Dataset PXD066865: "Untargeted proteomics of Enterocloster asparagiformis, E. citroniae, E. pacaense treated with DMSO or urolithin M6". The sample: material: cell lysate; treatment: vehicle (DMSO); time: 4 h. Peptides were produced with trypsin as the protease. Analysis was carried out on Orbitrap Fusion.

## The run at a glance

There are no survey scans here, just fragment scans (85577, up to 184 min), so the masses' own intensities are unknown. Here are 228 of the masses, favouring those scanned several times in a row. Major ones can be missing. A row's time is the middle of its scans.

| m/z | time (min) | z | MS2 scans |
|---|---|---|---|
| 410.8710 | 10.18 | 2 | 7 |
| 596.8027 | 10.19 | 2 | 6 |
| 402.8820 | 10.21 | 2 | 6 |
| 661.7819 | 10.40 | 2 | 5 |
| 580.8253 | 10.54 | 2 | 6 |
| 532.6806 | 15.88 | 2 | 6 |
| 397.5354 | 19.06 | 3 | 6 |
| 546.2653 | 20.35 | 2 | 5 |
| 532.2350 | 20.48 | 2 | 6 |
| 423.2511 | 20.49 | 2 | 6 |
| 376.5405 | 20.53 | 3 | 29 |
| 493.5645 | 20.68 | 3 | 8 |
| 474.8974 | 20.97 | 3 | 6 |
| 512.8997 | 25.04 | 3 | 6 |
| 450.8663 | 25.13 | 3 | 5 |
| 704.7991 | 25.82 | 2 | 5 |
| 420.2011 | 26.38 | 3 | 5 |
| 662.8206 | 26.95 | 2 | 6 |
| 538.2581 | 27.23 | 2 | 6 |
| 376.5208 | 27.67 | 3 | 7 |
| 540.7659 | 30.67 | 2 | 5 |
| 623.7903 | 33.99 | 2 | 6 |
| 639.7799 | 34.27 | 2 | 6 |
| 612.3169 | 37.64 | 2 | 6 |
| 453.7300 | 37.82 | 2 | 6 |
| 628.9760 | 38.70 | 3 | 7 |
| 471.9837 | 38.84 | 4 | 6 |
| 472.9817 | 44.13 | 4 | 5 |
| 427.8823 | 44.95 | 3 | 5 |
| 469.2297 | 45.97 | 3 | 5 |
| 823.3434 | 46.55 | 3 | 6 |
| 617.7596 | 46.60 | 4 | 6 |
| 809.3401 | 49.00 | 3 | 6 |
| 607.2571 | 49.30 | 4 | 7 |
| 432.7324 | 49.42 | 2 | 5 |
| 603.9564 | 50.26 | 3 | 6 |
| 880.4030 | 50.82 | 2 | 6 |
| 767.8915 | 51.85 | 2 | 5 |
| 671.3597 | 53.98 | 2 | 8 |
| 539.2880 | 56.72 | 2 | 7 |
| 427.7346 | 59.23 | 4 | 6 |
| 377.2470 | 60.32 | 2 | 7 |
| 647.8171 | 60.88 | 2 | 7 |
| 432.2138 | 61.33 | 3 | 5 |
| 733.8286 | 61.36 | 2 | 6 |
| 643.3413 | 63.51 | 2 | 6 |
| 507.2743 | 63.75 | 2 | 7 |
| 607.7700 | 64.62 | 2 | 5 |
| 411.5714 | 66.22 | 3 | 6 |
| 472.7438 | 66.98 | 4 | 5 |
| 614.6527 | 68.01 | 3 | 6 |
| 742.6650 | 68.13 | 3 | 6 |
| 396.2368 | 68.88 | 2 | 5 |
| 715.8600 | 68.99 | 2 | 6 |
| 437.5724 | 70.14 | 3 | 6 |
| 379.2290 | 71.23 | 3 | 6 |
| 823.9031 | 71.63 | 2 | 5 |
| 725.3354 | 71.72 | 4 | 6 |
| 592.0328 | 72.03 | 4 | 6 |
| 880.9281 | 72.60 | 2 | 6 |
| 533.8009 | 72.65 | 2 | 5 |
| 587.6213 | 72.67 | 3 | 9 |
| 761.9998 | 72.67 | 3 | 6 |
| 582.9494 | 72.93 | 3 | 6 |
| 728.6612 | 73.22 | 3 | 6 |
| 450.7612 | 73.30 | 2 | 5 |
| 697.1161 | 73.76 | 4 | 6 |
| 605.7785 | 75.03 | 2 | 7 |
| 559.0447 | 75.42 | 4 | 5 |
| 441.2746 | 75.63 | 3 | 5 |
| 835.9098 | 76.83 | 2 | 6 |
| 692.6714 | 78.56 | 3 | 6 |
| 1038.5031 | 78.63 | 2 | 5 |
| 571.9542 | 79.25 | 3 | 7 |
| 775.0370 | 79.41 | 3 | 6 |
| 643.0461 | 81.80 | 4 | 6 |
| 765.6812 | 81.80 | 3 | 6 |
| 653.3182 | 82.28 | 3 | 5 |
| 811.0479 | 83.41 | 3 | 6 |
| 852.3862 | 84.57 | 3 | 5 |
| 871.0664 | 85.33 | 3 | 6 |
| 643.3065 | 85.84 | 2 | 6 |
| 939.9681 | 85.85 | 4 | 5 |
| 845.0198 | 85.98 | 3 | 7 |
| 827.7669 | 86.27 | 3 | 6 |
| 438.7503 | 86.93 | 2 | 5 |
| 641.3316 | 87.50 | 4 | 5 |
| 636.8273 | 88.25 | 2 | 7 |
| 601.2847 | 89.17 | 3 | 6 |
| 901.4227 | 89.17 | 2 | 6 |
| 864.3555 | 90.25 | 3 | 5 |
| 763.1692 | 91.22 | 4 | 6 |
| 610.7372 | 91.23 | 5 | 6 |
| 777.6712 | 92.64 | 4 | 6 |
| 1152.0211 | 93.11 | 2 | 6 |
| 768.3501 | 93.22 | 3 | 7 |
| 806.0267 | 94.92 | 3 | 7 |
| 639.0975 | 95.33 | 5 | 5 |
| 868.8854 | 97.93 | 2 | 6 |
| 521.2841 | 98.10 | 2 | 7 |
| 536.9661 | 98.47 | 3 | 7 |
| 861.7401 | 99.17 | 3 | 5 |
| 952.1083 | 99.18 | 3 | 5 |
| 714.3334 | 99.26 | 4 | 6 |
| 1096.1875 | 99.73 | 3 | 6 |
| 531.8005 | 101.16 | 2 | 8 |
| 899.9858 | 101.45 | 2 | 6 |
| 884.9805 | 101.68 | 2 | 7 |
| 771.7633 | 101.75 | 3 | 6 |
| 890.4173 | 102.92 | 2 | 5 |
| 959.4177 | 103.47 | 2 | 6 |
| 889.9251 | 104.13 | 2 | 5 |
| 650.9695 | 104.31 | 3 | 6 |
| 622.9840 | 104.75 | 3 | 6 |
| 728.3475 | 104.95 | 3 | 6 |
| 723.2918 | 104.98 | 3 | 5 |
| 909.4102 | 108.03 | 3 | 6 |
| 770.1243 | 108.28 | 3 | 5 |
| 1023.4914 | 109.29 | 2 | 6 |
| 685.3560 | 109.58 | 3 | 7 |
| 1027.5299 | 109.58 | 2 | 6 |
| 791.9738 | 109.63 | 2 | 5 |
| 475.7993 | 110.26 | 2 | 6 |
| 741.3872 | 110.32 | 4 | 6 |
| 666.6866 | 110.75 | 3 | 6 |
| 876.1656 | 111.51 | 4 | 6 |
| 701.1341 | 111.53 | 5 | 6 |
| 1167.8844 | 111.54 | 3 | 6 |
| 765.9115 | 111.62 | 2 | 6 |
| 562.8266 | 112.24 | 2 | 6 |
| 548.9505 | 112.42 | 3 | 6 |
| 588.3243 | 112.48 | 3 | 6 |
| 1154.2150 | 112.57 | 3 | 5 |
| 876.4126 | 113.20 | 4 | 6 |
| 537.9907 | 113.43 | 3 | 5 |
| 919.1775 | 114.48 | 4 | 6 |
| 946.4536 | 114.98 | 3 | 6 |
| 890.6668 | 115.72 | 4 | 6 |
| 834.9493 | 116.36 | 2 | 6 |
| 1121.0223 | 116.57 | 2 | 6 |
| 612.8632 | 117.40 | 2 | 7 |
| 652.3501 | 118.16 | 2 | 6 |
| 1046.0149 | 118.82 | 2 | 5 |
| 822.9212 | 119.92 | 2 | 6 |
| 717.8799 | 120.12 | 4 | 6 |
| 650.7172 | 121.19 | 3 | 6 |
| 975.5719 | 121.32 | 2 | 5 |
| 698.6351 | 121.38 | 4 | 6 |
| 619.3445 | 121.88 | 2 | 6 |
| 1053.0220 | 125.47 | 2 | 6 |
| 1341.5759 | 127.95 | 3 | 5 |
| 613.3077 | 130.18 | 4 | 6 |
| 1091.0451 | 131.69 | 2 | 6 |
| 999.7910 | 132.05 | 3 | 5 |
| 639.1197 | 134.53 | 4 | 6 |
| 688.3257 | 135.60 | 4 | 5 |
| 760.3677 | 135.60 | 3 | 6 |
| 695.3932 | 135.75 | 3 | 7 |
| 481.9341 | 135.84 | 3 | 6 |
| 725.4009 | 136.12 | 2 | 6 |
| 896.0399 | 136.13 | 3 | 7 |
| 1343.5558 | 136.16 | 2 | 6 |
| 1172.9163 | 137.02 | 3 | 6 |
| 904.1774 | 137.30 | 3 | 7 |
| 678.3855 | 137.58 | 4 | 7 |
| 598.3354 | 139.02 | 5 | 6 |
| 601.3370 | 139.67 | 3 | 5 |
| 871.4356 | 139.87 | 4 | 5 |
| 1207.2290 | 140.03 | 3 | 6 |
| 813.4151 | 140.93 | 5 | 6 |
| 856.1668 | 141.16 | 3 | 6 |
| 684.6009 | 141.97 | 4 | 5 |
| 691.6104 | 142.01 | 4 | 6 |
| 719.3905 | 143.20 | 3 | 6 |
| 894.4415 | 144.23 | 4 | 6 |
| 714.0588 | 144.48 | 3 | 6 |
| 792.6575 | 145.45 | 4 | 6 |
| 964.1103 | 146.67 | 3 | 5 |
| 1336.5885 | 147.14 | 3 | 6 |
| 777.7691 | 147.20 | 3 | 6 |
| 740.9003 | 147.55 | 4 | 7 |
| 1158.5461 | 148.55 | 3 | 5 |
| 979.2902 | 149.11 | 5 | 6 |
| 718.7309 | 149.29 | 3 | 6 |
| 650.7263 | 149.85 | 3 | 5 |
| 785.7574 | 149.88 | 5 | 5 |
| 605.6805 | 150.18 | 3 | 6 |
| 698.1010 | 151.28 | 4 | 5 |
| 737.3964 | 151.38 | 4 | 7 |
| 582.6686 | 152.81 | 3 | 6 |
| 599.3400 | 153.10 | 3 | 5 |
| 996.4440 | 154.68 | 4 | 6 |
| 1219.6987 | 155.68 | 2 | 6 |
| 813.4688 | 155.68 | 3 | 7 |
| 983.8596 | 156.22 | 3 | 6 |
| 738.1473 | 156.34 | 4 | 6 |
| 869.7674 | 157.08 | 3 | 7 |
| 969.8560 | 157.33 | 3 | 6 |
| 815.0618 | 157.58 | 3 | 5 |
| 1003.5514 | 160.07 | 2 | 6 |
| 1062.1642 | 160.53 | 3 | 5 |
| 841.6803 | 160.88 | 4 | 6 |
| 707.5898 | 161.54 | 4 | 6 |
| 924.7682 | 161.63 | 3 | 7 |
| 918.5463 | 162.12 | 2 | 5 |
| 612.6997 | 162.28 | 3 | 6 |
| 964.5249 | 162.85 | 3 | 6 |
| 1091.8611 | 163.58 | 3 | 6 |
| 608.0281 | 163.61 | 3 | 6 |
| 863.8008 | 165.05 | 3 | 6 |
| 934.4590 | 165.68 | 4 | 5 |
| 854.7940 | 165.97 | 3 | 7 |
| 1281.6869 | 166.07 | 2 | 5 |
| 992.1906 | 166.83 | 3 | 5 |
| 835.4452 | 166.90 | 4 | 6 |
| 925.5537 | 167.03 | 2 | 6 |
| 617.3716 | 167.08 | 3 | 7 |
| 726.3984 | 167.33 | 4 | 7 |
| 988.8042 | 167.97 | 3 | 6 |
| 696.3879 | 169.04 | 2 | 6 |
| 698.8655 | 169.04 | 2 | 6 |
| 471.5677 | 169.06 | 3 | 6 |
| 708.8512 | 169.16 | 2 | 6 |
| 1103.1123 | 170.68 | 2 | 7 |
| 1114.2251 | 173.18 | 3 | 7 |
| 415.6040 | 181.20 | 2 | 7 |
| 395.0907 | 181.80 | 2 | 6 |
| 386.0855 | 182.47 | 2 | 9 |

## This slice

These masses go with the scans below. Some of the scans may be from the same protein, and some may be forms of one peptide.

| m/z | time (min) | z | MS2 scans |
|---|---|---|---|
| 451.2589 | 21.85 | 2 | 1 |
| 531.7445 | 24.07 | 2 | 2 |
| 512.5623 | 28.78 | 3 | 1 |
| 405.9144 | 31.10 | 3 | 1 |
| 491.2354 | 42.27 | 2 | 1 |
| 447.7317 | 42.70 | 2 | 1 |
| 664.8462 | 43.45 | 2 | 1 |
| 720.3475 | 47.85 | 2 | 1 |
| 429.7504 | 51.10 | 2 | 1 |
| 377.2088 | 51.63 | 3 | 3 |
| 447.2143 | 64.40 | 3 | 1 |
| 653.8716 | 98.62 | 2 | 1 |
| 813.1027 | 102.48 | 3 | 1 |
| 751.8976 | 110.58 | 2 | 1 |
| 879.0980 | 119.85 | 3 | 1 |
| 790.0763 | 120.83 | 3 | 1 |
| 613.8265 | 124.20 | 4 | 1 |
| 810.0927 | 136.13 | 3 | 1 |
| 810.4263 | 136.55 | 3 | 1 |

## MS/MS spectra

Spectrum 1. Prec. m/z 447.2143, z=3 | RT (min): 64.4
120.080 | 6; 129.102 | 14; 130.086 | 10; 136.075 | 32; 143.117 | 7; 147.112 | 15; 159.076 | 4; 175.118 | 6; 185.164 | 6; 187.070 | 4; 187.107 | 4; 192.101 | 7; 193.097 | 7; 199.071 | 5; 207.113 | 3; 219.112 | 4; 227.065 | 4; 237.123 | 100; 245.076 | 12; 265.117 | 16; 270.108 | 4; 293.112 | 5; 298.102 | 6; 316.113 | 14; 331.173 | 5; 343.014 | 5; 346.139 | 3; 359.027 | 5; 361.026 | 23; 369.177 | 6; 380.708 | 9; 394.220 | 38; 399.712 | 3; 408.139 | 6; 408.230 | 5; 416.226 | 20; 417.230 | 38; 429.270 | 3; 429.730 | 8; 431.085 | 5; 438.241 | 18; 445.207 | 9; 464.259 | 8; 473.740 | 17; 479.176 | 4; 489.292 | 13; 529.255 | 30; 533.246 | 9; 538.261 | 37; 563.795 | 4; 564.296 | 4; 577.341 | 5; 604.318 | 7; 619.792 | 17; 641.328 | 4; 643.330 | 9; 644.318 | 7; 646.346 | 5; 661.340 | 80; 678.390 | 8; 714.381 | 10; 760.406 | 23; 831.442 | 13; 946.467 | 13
Top candidate: TYEDAVGDRWK
Posterior probability: 0.99
Not ruled out: none close
From: a variant or close relative of Aspartate-semialdehyde dehydrogenase (ABID13_005170, A0ABV2G5E0, Enterocloster citroniae)
Peak assignments:
- 147.112: y1
- 489.292: y3
- 604.318: y4
- 661.340: y5
- 331.173: y5²⁺
- 760.406: y6
- 380.708: y6²⁺
- 831.442: y7
- 416.226: y7²⁺
- 946.467: y8
- 473.740: y8²⁺
- 538.261: y9²⁺
- 619.792: y10²⁺
- 265.117: b2
- 129.102: y1-H2O
- 130.086: y1-NH3
- 643.330: y5-H2O
- 644.318: y5-NH3
- 529.255: y9-H2O²⁺
- 237.123: a2
- 159.076: internal-DA-CO
- 187.070: internal-DA
- 227.065: internal-ED-H2O
- 245.076: internal-ED
- 293.112: internal-YE
- 298.102: internal-EDA-H2O
- 316.113: internal-EDA
- 408.139: internal-YED
- 479.176: internal-YEDA
- 136.075: immonium Y

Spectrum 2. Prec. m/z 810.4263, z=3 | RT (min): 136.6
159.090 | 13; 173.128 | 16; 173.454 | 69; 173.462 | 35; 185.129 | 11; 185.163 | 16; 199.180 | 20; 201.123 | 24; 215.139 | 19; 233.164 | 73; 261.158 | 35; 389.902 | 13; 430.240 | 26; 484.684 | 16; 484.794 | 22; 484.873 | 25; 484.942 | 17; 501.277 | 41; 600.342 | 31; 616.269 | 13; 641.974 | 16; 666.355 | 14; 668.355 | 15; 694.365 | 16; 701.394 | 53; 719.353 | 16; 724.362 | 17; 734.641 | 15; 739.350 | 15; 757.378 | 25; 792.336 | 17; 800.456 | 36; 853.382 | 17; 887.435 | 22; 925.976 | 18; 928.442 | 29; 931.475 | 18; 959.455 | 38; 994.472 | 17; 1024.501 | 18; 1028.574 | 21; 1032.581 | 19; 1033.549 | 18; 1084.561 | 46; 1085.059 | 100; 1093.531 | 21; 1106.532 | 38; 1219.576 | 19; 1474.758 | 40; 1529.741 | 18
Top candidate: FISLLENHPWYEVVTVAASPR via the M+1 peak
Posterior probability: 0.90
Not ruled out: none close
From: a variant or close relative of Aspartate-semialdehyde dehydrogenase (ABID13_005170, A0ABV2G5E0, Enterocloster citroniae)
Peak assignments:
- 430.240: y4
- 501.277: y5
- 600.342: y6
- 701.394: y7
- 800.456: y8
- 1028.574: y10
- 1474.758: y13
- 694.365: y18³⁺
- 1084.561: y19²⁺
- 261.158: b2
- 1529.741: b12
- 1033.549: b9-H2O
- 233.164: a2
- 159.090: immonium W
- 1085.059: y19²⁺+i

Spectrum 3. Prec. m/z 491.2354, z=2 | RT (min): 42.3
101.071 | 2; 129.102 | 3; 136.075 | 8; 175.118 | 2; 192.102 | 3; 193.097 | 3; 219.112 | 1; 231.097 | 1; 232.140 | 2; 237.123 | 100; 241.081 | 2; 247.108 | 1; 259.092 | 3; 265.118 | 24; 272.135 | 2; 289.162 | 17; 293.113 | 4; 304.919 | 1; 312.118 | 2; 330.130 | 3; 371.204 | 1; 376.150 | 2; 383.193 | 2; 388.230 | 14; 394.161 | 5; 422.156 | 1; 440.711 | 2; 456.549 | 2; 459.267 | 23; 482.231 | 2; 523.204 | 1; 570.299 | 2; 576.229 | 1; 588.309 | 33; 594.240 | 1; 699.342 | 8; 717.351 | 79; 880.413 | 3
Top candidate: TYEEAVGGR
Posterior probability: 0.99
Not ruled out: none close
From: Aspartate-semialdehyde dehydrogenase (ABID13_005170, A0ABV2G5E0, Enterocloster citroniae)
Peak assignments:
- 175.118: y1
- 232.140: y2
- 289.162: y3
- 388.230: y4
- 459.267: y5
- 588.309: y6
- 717.351: y7
- 880.413: y8
- 440.711: y8²⁺
- 265.118: b2
- 394.161: b3
- 523.204: b4
- 594.240: b5
- 272.135: y3-NH3
- 371.204: y4-NH3
- 570.299: y6-H2O
- 699.342: y7-H2O
- 247.108: b2-H2O
- 376.150: b3-H2O
- 576.229: b5-H2O
- 237.123: a2
- 482.231: precursor-H2O²⁺
- 231.097: internal-EE-CO
- 241.081: internal-EE-H2O
- 259.092: internal-EE
- 293.113: internal-YE
- 312.118: internal-EEA-H2O
- 330.130: internal-EEA
- 422.156: internal-YEE
- 136.075: immonium Y

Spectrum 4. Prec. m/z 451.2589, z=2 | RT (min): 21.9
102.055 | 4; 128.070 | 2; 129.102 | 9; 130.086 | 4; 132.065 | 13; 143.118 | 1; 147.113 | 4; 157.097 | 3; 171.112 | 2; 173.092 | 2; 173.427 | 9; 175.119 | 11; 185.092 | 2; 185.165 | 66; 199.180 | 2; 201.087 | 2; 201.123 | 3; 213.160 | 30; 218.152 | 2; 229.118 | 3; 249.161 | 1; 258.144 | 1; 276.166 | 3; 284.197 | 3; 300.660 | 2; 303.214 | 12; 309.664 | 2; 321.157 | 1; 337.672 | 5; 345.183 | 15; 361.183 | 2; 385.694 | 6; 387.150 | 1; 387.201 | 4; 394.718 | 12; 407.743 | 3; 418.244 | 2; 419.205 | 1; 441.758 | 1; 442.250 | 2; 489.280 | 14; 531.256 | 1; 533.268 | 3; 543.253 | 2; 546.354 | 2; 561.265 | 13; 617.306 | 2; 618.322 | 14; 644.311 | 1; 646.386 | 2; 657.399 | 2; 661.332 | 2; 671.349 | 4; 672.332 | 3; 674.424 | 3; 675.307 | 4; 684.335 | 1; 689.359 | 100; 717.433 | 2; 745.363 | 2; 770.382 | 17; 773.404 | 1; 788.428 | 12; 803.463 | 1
Top candidate: IVAEADRK
Posterior probability: 0.99
Not ruled out: none close
From: ATP synthase subunit b (atpF, C0DBL7, [Clostridium] asparagiforme)
Peak assignments:
- 147.113: y1
- 303.214: y2
- 418.244: y3
- 489.280: y4
- 618.322: y5
- 309.664: y5²⁺
- 689.359: y6
- 345.183: y6²⁺
- 788.428: y7
- 394.718: y7²⁺
- 213.160: b2
- 284.197: b3
- 129.102: y1-H2O
- 130.086: y1-NH3
- 300.660: y5-H2O²⁺
- 671.349: y6-H2O
- 672.332: y6-NH3
- 185.165: a2
- 442.250: precursor-H2O²⁺
- 143.118: internal-VA-CO
- 171.112: internal-VA
- 173.092: internal-AE-CO
- 201.087: internal-AE
- 387.150: internal-AEAD
- 102.055: immonium E

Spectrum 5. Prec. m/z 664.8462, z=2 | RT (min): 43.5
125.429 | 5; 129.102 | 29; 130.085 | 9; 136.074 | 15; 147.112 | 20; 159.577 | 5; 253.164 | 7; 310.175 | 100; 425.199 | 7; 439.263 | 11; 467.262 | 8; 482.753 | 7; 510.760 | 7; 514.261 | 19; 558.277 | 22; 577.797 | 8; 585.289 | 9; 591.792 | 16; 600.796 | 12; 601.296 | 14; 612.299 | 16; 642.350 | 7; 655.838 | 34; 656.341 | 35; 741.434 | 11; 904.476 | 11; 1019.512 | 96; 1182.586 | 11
Top candidate: LREDKVYDYK
Posterior probability: 0.99
Not ruled out: none close
From: Aspartate-semialdehyde dehydrogenase (ABID13_005170, A0ABV2G5E0, Enterocloster citroniae)
Peak assignments:
- 147.112: y1
- 310.175: y2
- 425.199: y3
- 514.261: b4
- 642.350: b5
- 741.434: b6
- 904.476: b7
- 1019.512: b8
- 1182.586: b9
- 591.792: b9²⁺
- 129.102: y1-H2O
- 130.085: y1-NH3
- 253.164: b2-NH3
- 655.838: precursor-H2O²⁺
- 656.341: precursor-NH3²⁺
- 136.074: immonium Y

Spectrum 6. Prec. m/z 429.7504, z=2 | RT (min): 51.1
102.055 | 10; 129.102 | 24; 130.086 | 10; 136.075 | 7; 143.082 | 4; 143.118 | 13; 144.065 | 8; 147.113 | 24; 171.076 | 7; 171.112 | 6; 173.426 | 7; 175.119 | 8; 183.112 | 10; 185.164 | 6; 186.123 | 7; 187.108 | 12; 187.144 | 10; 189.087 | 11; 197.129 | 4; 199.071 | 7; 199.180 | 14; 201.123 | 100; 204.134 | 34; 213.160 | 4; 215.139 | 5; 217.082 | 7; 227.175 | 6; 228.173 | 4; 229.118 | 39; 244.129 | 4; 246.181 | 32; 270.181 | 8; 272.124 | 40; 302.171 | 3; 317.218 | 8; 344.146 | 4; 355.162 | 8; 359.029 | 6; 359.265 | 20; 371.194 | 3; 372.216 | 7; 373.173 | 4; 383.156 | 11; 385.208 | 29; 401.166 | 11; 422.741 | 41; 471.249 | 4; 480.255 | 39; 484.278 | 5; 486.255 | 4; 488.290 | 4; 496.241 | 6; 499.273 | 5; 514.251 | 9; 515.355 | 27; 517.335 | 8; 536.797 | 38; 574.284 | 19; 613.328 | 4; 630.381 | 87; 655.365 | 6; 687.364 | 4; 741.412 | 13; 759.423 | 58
Top candidate: VEDGVIVK
Posterior probability: 0.99
Not ruled out: none close
From: a variant or close relative of Aspartate-semialdehyde dehydrogenase (ABID13_005170, A0ABV2G5E0, Enterocloster citroniae)
Peak assignments:
- 147.113: y1
- 246.181: y2
- 359.265: y3
- 515.355: y5
- 630.381: y6
- 759.423: y7
- 229.118: b2
- 344.146: b3
- 401.166: b4
- 129.102: y1-H2O
- 130.086: y1-NH3
- 228.173: y2-H2O
- 741.412: y7-H2O
- 383.156: b4-H2O
- 201.123: a2
- 373.173: a4
- 185.164: internal-VI-CO
- 213.160: internal-VI
- 270.181: internal-GVI
- 272.124: internal-DGV
- 385.208: internal-DGVI
- 102.055: immonium E

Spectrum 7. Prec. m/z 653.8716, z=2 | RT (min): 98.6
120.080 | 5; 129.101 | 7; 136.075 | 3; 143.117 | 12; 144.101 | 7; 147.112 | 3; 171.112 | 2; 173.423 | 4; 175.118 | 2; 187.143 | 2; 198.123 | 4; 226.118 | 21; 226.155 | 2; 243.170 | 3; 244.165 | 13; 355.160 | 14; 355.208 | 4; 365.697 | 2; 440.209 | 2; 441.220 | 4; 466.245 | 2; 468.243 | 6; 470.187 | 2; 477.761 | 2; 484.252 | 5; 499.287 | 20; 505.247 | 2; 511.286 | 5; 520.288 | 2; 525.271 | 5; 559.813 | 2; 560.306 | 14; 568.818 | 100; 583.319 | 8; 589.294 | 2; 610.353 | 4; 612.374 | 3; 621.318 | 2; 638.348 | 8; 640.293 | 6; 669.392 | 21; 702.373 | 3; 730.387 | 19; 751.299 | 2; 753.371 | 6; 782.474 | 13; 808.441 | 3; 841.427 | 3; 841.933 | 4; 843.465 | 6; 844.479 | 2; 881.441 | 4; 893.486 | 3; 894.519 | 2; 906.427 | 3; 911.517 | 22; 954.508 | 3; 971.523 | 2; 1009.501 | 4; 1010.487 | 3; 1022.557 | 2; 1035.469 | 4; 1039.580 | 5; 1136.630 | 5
Top candidate: GLPQELGLPSAPK
Posterior probability: 0.99
Not ruled out: none close
From: a variant or close relative of Aspartate-semialdehyde dehydrogenase (ABID13_005170, A0ABV2G5E0, Enterocloster citroniae)
Peak assignments:
- 147.112: y1
- 244.165: y2
- 499.287: y5
- 612.374: y6
- 669.392: y7
- 782.474: y8
- 911.517: y9
- 1039.580: y10
- 520.288: y10²⁺
- 1136.630: y11
- 568.818: y11²⁺
- 171.112: b2
- 525.271: b5
- 638.348: b6
- 129.101: y1-H2O
- 226.155: y2-H2O
- 1022.557: y10-NH3
- 511.286: y10-H2O²⁺
- 559.813: y11-H2O²⁺
- 560.306: y11-NH3²⁺
- 621.318: b6-NH3
- 143.117: a2
- 610.353: a6
- 198.123: internal-PQ-CO
- 226.118: internal-PQ
- 355.160: internal-PQE
- 468.243: internal-LPQE

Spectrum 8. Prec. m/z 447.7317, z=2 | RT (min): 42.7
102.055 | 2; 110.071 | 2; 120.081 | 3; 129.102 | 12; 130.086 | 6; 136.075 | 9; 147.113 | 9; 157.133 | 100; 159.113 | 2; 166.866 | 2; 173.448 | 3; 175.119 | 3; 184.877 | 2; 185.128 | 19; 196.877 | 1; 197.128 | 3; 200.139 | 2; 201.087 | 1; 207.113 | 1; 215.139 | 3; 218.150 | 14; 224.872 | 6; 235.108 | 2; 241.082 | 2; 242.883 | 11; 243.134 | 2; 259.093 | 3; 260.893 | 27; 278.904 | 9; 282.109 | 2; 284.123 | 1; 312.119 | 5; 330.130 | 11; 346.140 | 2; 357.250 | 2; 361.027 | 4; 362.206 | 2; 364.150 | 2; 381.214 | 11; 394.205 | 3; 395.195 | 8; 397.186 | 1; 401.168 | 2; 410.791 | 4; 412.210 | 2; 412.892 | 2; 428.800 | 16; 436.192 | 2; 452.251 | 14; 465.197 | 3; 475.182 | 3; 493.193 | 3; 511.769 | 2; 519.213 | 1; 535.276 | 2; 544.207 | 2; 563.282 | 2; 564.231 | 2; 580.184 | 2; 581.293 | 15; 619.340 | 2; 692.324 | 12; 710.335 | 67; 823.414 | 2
Top candidate: AIEEAYAK
Posterior probability: 0.99
Not ruled out: none close
From: Aspartate-semialdehyde dehydrogenase (ABID13_005170, A0ABV2G5E0, Enterocloster citroniae)
Peak assignments:
- 147.113: y1
- 218.150: y2
- 381.214: y3
- 452.251: y4
- 581.293: y5
- 710.335: y6
- 823.414: y7
- 412.210: y7²⁺
- 185.128: b2
- 129.102: y1-H2O
- 130.086: y1-NH3
- 200.139: y2-H2O
- 563.282: y5-H2O
- 692.324: y6-H2O
- 157.133: a2
- 201.087: internal-EA
- 207.113: internal-AY-CO
- 215.139: internal-IE-CO
- 235.108: internal-AY
- 241.082: internal-EE-H2O
- 243.134: internal-IE
- 259.093: internal-EE
- 312.119: internal-EEA-H2O
- 330.130: internal-EEA
- 346.140: internal-EAY-H2O
- 364.150: internal-EAY
- 493.193: internal-EEAY
- 102.055: immonium E
- 136.075: immonium Y

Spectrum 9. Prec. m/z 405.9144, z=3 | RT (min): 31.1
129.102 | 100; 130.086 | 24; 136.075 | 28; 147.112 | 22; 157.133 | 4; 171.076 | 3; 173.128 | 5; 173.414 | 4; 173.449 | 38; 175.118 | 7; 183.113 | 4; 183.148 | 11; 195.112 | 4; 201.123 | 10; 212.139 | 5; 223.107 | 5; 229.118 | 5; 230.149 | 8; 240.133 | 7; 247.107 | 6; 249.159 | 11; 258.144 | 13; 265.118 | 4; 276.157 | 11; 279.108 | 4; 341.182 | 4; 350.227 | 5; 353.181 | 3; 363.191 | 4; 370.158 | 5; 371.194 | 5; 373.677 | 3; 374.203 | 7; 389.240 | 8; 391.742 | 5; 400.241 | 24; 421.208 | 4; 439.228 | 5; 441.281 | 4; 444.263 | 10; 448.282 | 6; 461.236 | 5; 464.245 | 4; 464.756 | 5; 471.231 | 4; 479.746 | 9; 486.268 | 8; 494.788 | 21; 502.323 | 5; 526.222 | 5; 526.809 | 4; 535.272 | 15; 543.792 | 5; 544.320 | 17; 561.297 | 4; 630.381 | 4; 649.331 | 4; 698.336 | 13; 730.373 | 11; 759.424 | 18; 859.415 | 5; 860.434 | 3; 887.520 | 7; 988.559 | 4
Top candidate: KVTKEQLIEK
Posterior probability: 0.99
Not ruled out: none close
From: Aspartate-semialdehyde dehydrogenase (ABID13_005170, A0ABV2G5E0, Enterocloster citroniae)
Peak assignments:
- 147.112: y1
- 276.157: y2
- 389.240: y3
- 502.323: y4
- 630.381: y5
- 759.424: y6
- 887.520: y7
- 444.263: y7²⁺
- 988.559: y8
- 494.788: y8²⁺
- 544.320: y9²⁺
- 129.102: y1-H2O
- 130.086: y1-NH3
- 258.144: y2-H2O
- 486.268: y8-NH3²⁺
- 526.809: b9-NH3²⁺
- 400.241: precursor-NH3³⁺
- 353.181: internal-EQL-H2O
- 371.194: internal-EQL

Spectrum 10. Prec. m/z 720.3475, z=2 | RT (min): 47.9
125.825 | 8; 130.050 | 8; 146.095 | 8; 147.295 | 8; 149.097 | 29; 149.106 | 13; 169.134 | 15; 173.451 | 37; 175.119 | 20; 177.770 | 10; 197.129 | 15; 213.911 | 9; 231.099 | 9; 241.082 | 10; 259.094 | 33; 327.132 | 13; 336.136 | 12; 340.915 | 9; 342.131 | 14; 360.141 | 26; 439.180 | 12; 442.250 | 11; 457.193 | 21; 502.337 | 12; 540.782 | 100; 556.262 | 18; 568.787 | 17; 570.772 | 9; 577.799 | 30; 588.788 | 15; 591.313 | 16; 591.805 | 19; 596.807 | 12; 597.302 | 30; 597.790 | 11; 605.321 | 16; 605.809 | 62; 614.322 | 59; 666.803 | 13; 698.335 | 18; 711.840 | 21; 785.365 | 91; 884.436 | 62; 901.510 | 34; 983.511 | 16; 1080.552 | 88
Top candidate: [Formyl]-TETPVVSNNSAHR
Posterior probability: 0.85
Not ruled out: none of these [0.15]
From: Aspartate-semialdehyde dehydrogenase (ABID13_005170, A0ABV2G5E0, Enterocloster citroniae)
Peak assignments:
- 175.119: y1
- 698.335: y6
- 785.365: y7
- 884.436: y8
- 983.511: y9
- 1080.552: y10
- 540.782: y10²⁺
- 591.313: y11²⁺
- 130.050: b1
- 259.094: b2
- 360.141: b3
- 457.193: b4
- 556.262: b5
- 241.082: b2-H2O
- 342.131: b3-H2O
- 439.180: b4-H2O
- 231.099: a2
- 711.840: precursor-NH3²⁺
- 169.134: internal-PV-CO
- 197.129: internal-PV

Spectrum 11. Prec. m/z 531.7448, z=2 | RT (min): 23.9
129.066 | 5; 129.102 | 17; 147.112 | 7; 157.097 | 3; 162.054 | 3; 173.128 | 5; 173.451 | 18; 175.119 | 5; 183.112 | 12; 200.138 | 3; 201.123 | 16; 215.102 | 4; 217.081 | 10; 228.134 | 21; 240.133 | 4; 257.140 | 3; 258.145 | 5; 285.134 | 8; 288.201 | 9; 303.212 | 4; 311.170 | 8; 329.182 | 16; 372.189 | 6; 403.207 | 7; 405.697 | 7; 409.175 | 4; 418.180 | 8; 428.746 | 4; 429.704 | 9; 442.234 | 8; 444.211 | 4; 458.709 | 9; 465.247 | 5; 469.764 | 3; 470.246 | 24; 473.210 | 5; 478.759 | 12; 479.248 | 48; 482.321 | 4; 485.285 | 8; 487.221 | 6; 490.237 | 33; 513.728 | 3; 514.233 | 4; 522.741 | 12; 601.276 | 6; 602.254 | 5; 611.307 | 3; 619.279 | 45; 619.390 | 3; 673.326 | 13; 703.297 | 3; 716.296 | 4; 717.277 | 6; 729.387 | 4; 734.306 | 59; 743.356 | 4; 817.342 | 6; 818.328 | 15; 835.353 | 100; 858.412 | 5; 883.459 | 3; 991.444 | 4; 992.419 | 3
Top candidate: AGVTDESNRN
Posterior probability: 0.99
Not ruled out: none close
From: ATP synthase subunit b (atpF, C0DBL7, [Clostridium] asparagiforme)
Peak assignments:
- 403.207: y3
- 490.237: y4
- 619.279: y5
- 734.306: y6
- 835.353: y7
- 418.180: y7²⁺
- 991.444: y9
- 129.066: b2
- 228.134: b3
- 329.182: b4
- 444.211: b5
- 473.210: y4-NH3
- 602.254: y5-NH3
- 716.296: y6-H2O
- 717.277: y6-NH3
- 817.342: y7-H2O
- 818.328: y7-NH3
- 409.175: y7-H2O²⁺
- 458.709: y8-H2O²⁺
- 487.221: y9-H2O²⁺
- 311.170: b4-H2O
- 200.138: a3
- 522.741: precursor-H2O²⁺
- 129.102: internal-GV-CO
- 157.097: internal-GV
- 173.128: internal-VT-CO
- 183.112: internal-VT-H2O
- 201.123: internal-VT
- 217.081: internal-TD
- 240.133: internal-GVT-H2O
- 258.145: internal-GVT

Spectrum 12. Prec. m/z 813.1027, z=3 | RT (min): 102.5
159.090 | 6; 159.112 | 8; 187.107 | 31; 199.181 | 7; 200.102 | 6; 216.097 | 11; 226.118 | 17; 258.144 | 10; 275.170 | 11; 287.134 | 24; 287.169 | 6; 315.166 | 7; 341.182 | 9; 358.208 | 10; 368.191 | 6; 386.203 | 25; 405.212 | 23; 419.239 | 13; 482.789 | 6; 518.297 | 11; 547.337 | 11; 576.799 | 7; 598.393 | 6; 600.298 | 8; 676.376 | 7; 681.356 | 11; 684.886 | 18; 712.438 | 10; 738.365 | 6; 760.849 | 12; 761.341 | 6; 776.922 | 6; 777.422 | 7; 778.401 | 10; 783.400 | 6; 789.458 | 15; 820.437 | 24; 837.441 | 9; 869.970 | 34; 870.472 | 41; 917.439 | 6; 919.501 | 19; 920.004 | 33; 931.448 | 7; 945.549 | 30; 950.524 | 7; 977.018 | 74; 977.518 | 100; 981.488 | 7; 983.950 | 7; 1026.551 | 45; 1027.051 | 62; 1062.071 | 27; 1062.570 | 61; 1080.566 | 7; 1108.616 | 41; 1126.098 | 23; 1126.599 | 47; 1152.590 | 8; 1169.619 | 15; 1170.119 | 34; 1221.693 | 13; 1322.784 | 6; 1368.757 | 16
Top candidate: VSGAAVDVVSTEPIREDNPLLGAK
Posterior probability: 0.99
Not ruled out: none close
From: Glycerate dehydrogenase (ABID13_003334, A0ABV2G068, Enterocloster citroniae)
Peak assignments:
- 275.170: y3
- 598.393: y6
- 712.438: y7
- 776.922: y14²⁺
- 820.437: y15²⁺
- 869.970: y16²⁺
- 919.501: y17²⁺
- 977.018: y18²⁺
- 1026.551: y19²⁺
- 1062.071: y20²⁺
- 1126.098: y22²⁺
- 1169.619: y23²⁺
- 187.107: b2
- 315.166: b4
- 386.203: b5
- 600.298: b7
- 258.144: y3-NH3
- 226.118: b3-H2O
- 368.191: b5-H2O
- 681.356: b8-H2O
- 159.112: a2
- 287.169: a4
- 358.208: a5
- 200.102: internal-GAA
- 216.097: internal-SGA
- 287.134: internal-SGAA
- 777.422: y14²⁺+i
- 870.472: y16²⁺+i
- 920.004: y17²⁺+i
- 977.518: y18²⁺+i
- 1027.051: y19²⁺+i
- 1062.570: y20²⁺+i
- 1126.599: y22²⁺+i
- 1170.119: y23²⁺+i

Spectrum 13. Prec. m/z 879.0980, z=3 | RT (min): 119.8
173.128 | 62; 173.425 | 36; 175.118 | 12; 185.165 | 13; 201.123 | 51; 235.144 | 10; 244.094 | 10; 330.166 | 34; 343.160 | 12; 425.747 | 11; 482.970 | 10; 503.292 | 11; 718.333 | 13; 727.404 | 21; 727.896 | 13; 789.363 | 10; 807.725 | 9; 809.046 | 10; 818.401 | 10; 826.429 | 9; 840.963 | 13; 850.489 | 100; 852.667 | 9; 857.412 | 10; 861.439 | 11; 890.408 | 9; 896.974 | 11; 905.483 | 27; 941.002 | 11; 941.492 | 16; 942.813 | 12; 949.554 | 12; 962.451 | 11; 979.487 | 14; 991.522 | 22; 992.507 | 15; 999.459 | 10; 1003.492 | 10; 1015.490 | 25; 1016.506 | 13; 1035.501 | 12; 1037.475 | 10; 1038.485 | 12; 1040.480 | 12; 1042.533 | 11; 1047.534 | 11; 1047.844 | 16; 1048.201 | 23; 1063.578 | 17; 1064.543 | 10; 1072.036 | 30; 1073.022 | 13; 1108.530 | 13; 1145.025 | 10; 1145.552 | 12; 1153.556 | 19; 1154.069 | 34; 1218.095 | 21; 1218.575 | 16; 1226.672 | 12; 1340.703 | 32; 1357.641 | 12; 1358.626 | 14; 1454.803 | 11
Top candidate: SLEYC[+58.0055]TAENILNYNVPLHAGTVR
Posterior probability: 0.90
Not ruled out: none close
From: TRAP transporter solute receptor, TAXI family (CLOSTASPAR_00851, C0CV50, [Clostridium] asparagiforme)
Peak assignments:
- 175.118: y1
- 503.292: y5
- 850.489: y8
- 425.747: y8²⁺
- 949.554: y9
- 1226.672: y11
- 1340.703: y12
- 727.404: y13²⁺
- 840.963: y15²⁺
- 905.483: y16²⁺
- 941.002: y17²⁺
- 991.522: y18²⁺
- 1072.036: y19²⁺
- 1153.556: y20²⁺
- 1218.095: y21²⁺
- 201.123: b2
- 330.166: b3
- 896.974: y16-NH3²⁺
- 173.128: a2
- 244.094: internal-EN

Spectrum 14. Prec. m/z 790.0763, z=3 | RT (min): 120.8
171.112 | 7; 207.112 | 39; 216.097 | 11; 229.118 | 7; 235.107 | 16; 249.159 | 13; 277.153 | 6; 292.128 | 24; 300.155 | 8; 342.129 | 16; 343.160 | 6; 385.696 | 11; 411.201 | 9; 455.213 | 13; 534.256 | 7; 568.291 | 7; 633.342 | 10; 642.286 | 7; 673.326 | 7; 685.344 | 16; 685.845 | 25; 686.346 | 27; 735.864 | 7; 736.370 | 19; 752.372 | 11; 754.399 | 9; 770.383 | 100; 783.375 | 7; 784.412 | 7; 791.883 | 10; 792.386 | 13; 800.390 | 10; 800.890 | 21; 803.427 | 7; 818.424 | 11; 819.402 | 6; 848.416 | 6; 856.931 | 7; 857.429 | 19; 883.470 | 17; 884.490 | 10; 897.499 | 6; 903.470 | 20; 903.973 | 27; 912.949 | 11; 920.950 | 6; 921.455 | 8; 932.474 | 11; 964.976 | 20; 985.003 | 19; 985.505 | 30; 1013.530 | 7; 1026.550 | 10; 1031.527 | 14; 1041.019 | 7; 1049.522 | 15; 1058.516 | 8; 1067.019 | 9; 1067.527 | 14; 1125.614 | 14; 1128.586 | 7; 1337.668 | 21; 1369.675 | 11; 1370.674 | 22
Top candidate: YLQEVGIEVPDELIPPEYHK
Posterior probability: 0.99
Not ruled out: none close
From: TRAP transporter solute receptor, TAXI family (CLOSTASPAR_00851, C0CV50, [Clostridium] asparagiforme)
Peak assignments:
- 673.326: y5
- 770.383: y6
- 385.696: y6²⁺
- 883.470: y7
- 1125.614: y9
- 1337.668: y11
- 277.153: b2
- 534.256: b4
- 803.427: b7
- 932.474: b8
- 1031.527: b9
- 1128.586: b10
- 752.372: y6-H2O
- 1013.530: b9-H2O
- 249.159: a2
- 784.412: precursor-NH3³⁺
- 300.155: internal-GIE
- 342.129: internal-PDE
- 455.213: internal-PDEL

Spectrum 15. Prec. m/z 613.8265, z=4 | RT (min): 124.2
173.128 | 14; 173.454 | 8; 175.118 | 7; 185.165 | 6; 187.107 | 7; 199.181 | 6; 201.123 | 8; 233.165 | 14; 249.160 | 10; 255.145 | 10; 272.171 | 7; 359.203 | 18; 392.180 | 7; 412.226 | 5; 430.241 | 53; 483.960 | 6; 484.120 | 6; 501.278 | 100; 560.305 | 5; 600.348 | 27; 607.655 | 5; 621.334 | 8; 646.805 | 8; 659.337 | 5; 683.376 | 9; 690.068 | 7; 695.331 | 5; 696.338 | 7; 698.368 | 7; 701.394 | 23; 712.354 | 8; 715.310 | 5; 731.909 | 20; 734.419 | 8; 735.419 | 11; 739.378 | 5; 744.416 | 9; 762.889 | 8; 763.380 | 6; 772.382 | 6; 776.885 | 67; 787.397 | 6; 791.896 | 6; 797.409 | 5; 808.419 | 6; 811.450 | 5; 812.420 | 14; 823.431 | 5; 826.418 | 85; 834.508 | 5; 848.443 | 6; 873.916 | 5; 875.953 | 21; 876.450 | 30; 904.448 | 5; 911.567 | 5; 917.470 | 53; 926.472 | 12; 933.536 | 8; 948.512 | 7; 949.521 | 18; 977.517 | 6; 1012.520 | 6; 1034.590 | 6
Top candidate: FISLLEHHPWYEVVTVAASPR via the M+1 peak
Posterior probability: 0.99
Not ruled out: none close
From: Aspartate-semialdehyde dehydrogenase (ABID13_005170, A0ABV2G5E0, Enterocloster citroniae)
Peak assignments:
- 175.118: y1
- 272.171: y2
- 359.203: y3
- 430.241: y4
- 501.278: y5
- 600.348: y6
- 701.394: y7
- 977.517: b8
- 712.354: b11²⁺
- 776.885: b12²⁺
- 826.418: b13²⁺
- 875.953: b14²⁺
- 926.472: b15²⁺
- 698.368: b18³⁺
- 255.145: y2-NH3
- 412.226: y4-H2O
- 797.409: y14-H2O²⁺
- 917.470: b15-H2O²⁺
- 233.165: a2
- 949.521: a8
- 173.128: internal-IS-CO
- 201.123: internal-IS
- 392.180: internal-YEV
- 876.450: b14²⁺+i

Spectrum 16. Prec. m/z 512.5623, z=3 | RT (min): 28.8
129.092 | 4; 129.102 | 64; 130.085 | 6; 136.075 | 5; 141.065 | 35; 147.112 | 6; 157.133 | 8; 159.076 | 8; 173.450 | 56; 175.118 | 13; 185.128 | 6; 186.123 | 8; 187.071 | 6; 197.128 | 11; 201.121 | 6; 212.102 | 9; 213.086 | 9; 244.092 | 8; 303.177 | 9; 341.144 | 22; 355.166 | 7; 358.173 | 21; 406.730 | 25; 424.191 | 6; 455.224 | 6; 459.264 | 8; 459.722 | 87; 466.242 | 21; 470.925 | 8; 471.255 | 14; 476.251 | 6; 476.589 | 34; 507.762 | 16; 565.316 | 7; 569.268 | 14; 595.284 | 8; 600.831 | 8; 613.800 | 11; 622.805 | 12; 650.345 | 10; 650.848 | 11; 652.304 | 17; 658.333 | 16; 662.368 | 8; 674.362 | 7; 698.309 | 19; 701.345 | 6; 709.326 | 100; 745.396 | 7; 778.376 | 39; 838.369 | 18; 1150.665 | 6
Top candidate: GKGDPNEEGGEYQR
Posterior probability: 0.99
Not ruled out: none close
From: GyrI-like small molecule binding domain-containing protein (ABID13_004774, A0ABV2G4T4, Enterocloster citroniae)
Peak assignments:
- 175.118: y1
- 303.177: y2
- 466.242: y3
- 595.284: y4
- 652.304: y5
- 709.326: y6
- 355.166: y6²⁺
- 838.369: y7
- 186.123: b2
- 358.173: b4
- 455.224: b5
- 569.268: b6
- 698.309: b7
- 341.144: b4-NH3
- 244.092: internal-EGG
- 136.075: immonium Y

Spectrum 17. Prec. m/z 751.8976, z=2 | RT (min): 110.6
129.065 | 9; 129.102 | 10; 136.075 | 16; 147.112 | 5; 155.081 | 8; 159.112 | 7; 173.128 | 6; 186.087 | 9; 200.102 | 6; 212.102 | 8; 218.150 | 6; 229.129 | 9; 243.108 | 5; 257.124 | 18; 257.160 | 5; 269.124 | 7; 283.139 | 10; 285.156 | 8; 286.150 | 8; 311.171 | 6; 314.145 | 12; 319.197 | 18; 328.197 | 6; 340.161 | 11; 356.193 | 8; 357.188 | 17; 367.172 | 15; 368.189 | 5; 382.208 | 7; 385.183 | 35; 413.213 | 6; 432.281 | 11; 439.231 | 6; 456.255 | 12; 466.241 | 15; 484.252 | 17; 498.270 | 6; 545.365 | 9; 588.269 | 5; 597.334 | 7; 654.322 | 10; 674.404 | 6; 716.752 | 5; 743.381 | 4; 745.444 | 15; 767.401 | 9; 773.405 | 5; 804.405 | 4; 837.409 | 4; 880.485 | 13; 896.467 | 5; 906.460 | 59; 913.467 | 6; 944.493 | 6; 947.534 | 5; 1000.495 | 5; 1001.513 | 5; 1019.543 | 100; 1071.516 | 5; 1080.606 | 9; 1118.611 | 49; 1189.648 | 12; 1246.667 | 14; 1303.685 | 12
Top candidate: GAAGGAVLC[+58.0055]AELLTAK
Posterior probability: 0.90
Not ruled out: none close
From: Aspartate-semialdehyde dehydrogenase (ABID13_005170, A0ABV2G5E0, Enterocloster citroniae)
Peak assignments:
- 147.112: y1
- 218.150: y2
- 319.197: y3
- 432.281: y4
- 545.365: y5
- 674.404: y6
- 745.444: y7
- 906.460: y8
- 1019.543: y9
- 1118.611: y10
- 1189.648: y11
- 1246.667: y12
- 1303.685: y13
- 129.065: b2
- 200.102: b3
- 257.124: b4
- 314.145: b5
- 385.183: b6
- 484.252: b7
- 597.334: b8
- 1071.516: b12
- 129.102: y1-H2O
- 367.172: b6-H2O
- 466.241: b7-H2O
- 229.129: a4
- 286.150: a5
- 357.188: a6
- 456.255: a7
- 743.381: precursor-NH3²⁺
- 186.087: internal-AGG
- 285.156: internal-GGAV

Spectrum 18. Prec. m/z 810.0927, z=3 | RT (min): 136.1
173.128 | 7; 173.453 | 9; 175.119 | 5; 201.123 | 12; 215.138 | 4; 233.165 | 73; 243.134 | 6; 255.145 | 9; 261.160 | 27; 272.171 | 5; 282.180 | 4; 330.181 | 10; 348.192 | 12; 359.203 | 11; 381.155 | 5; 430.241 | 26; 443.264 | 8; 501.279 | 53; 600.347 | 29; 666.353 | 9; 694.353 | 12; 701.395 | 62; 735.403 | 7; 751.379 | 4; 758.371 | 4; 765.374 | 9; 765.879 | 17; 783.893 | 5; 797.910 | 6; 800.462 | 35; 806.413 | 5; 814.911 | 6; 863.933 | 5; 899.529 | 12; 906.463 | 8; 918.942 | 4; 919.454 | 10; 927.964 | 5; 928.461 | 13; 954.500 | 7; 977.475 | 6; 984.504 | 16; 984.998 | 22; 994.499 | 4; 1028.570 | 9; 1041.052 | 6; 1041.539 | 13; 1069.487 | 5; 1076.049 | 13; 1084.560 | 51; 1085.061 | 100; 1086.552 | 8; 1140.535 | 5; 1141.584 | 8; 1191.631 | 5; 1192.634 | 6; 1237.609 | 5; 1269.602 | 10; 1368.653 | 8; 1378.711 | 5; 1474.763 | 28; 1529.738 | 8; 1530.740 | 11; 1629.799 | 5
Top candidate: FISLLENHPWYEVVTVAASPR
Posterior probability: 0.99
Not ruled out: none close
From: a variant or close relative of Aspartate-semialdehyde dehydrogenase (ABID13_005170, A0ABV2G5E0, Enterocloster citroniae)
Peak assignments:
- 175.119: y1
- 272.171: y2
- 359.203: y3
- 430.241: y4
- 501.279: y5
- 600.347: y6
- 701.395: y7
- 800.462: y8
- 899.529: y9
- 1028.570: y10
- 1191.631: y11
- 1474.763: y13
- 806.413: y14²⁺
- 927.964: y16²⁺
- 984.504: y17²⁺
- 1041.052: y18²⁺
- 1084.560: y19²⁺
- 261.160: b2
- 348.192: b3
- 954.500: b8
- 1529.738: b12
- 765.374: b12²⁺
- 814.911: b13²⁺
- 255.145: y2-NH3
- 797.910: y14-NH3²⁺
- 918.942: y16-H2O²⁺
- 919.454: y16-NH3²⁺
- 1076.049: y19-NH3²⁺
- 330.181: b3-H2O
- 443.264: b4-H2O
- 906.463: b15-NH3²⁺
- 233.165: a2
- 173.128: internal-IS-CO
- 201.123: internal-IS
- 215.138: internal-LE-CO
- 243.134: internal-LE
- 984.998: y17²⁺+i
- 1085.061: y19²⁺+i
- 1192.634: y11+i
- 1530.740: b12+i

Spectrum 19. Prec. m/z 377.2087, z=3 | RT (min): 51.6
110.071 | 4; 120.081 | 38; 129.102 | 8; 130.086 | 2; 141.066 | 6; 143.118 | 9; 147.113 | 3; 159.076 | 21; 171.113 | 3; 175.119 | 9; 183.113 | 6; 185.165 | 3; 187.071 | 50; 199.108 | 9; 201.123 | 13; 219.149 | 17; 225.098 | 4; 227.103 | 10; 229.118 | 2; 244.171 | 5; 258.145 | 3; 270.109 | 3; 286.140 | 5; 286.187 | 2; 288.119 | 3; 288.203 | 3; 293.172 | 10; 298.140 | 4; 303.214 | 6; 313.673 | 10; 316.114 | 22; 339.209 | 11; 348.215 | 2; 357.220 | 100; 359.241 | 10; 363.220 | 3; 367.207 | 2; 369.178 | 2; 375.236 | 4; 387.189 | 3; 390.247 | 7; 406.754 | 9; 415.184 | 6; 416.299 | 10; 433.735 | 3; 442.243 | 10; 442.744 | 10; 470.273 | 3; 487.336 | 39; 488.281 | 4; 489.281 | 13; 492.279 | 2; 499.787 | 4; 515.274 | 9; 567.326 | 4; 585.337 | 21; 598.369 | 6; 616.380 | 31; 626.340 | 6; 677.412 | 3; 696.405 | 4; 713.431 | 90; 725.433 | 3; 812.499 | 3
Top candidate: FVGLSHNTVR
Posterior probability: 0.98
Not ruled out: none close
From: Aspartate-semialdehyde dehydrogenase (ABID13_005170, A0ABV2G5E0, Enterocloster citroniae)
Peak assignments:
- 175.119: y1
- 375.236: y3
- 489.281: y4
- 626.340: y5
- 313.673: y5²⁺
- 442.243: y8²⁺
- 219.149: a2
- 258.145: internal-GLS
- 110.071: immonium H
- 120.081: immonium F
- 442.744: y8²⁺+i

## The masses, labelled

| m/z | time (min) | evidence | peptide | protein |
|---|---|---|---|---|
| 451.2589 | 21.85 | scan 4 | IVAEADRK | atpF |
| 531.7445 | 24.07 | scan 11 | AGVTDESNRN | atpF |
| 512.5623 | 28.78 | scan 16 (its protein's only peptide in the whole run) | GKGDPNEEGGEYQR | GyrI-like small molecule binding domain-containing protein (A0ABV2G4T4) (rests on one peptide) |
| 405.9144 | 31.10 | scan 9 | KVTKEQLIEK | Aspartate-semialdehyde dehydrogenase (A0ABV2G5E0) |
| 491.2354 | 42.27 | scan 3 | TYEEAVGGR | Aspartate-semialdehyde dehydrogenase (A0ABV2G5E0) |
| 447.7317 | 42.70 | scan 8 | AIEEAYAK | Aspartate-semialdehyde dehydrogenase (A0ABV2G5E0) |
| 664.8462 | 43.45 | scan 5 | LREDKVYDYK | Aspartate-semialdehyde dehydrogenase (A0ABV2G5E0) |
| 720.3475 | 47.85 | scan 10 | [Formyl]-TETPVVSNNSAHR | Aspartate-semialdehyde dehydrogenase (A0ABV2G5E0) |
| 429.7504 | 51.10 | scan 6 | VEDGVIVK | a variant or close relative of Aspartate-semialdehyde dehydrogenase (A0ABV2G5E0) |
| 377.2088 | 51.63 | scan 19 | FVGLSHNTVR | Aspartate-semialdehyde dehydrogenase (A0ABV2G5E0) |
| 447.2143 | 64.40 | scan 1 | TYEDAVGDRWK | a variant or close relative of Aspartate-semialdehyde dehydrogenase (A0ABV2G5E0) |
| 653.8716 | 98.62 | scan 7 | GLPQELGLPSAPK | a variant or close relative of Aspartate-semialdehyde dehydrogenase (A0ABV2G5E0) |
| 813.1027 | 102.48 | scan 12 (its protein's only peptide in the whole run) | VSGAAVDVVSTEPIREDNPLLGAK | Glycerate dehydrogenase (A0ABV2G068) (rests on one peptide) |
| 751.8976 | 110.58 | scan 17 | GAAGGAVLC[+58.0055]AELLTAK | Aspartate-semialdehyde dehydrogenase (A0ABV2G5E0) |
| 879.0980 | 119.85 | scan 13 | SLEYC[+58.0055]TAENILNYNVPLHAGTVR | TRAP transporter solute receptor, TAXI family (C0CV50) |
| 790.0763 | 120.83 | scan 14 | YLQEVGIEVPDELIPPEYHK | TRAP transporter solute receptor, TAXI family (C0CV50) |
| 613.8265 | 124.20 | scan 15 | FISLLEHHPWYEVVTVAASPR via the M+1 peak | Aspartate-semialdehyde dehydrogenase (A0ABV2G5E0) |
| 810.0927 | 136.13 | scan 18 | FISLLENHPWYEVVTVAASPR | a variant or close relative of Aspartate-semialdehyde dehydrogenase (A0ABV2G5E0) |
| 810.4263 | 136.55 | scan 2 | FISLLENHPWYEVVTVAASPR via the M+1 peak | a variant or close relative of Aspartate-semialdehyde dehydrogenase (A0ABV2G5E0) |

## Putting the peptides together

- Scans 1, 2, 3, 5, 6, 7, 8, 9, 10, 15, 17, 18 and 19: 12 peptides of Aspartate-semialdehyde dehydrogenase (ABID13_005170, A0ABV2G5E0, Enterocloster citroniae) or of its close relatives.
- Scans 4 and 11: 2 peptides of ATP synthase subunit b (atpF, C0DBL7, [Clostridium] asparagiforme). These scans cover residues 91-98 and 157-166 of its 166 residues.
- Scans 13 and 14: 2 peptides of TRAP transporter solute receptor, TAXI family (CLOSTASPAR_00851, C0CV50, [Clostridium] asparagiforme). These scans cover residues 322-364 of its 364 residues.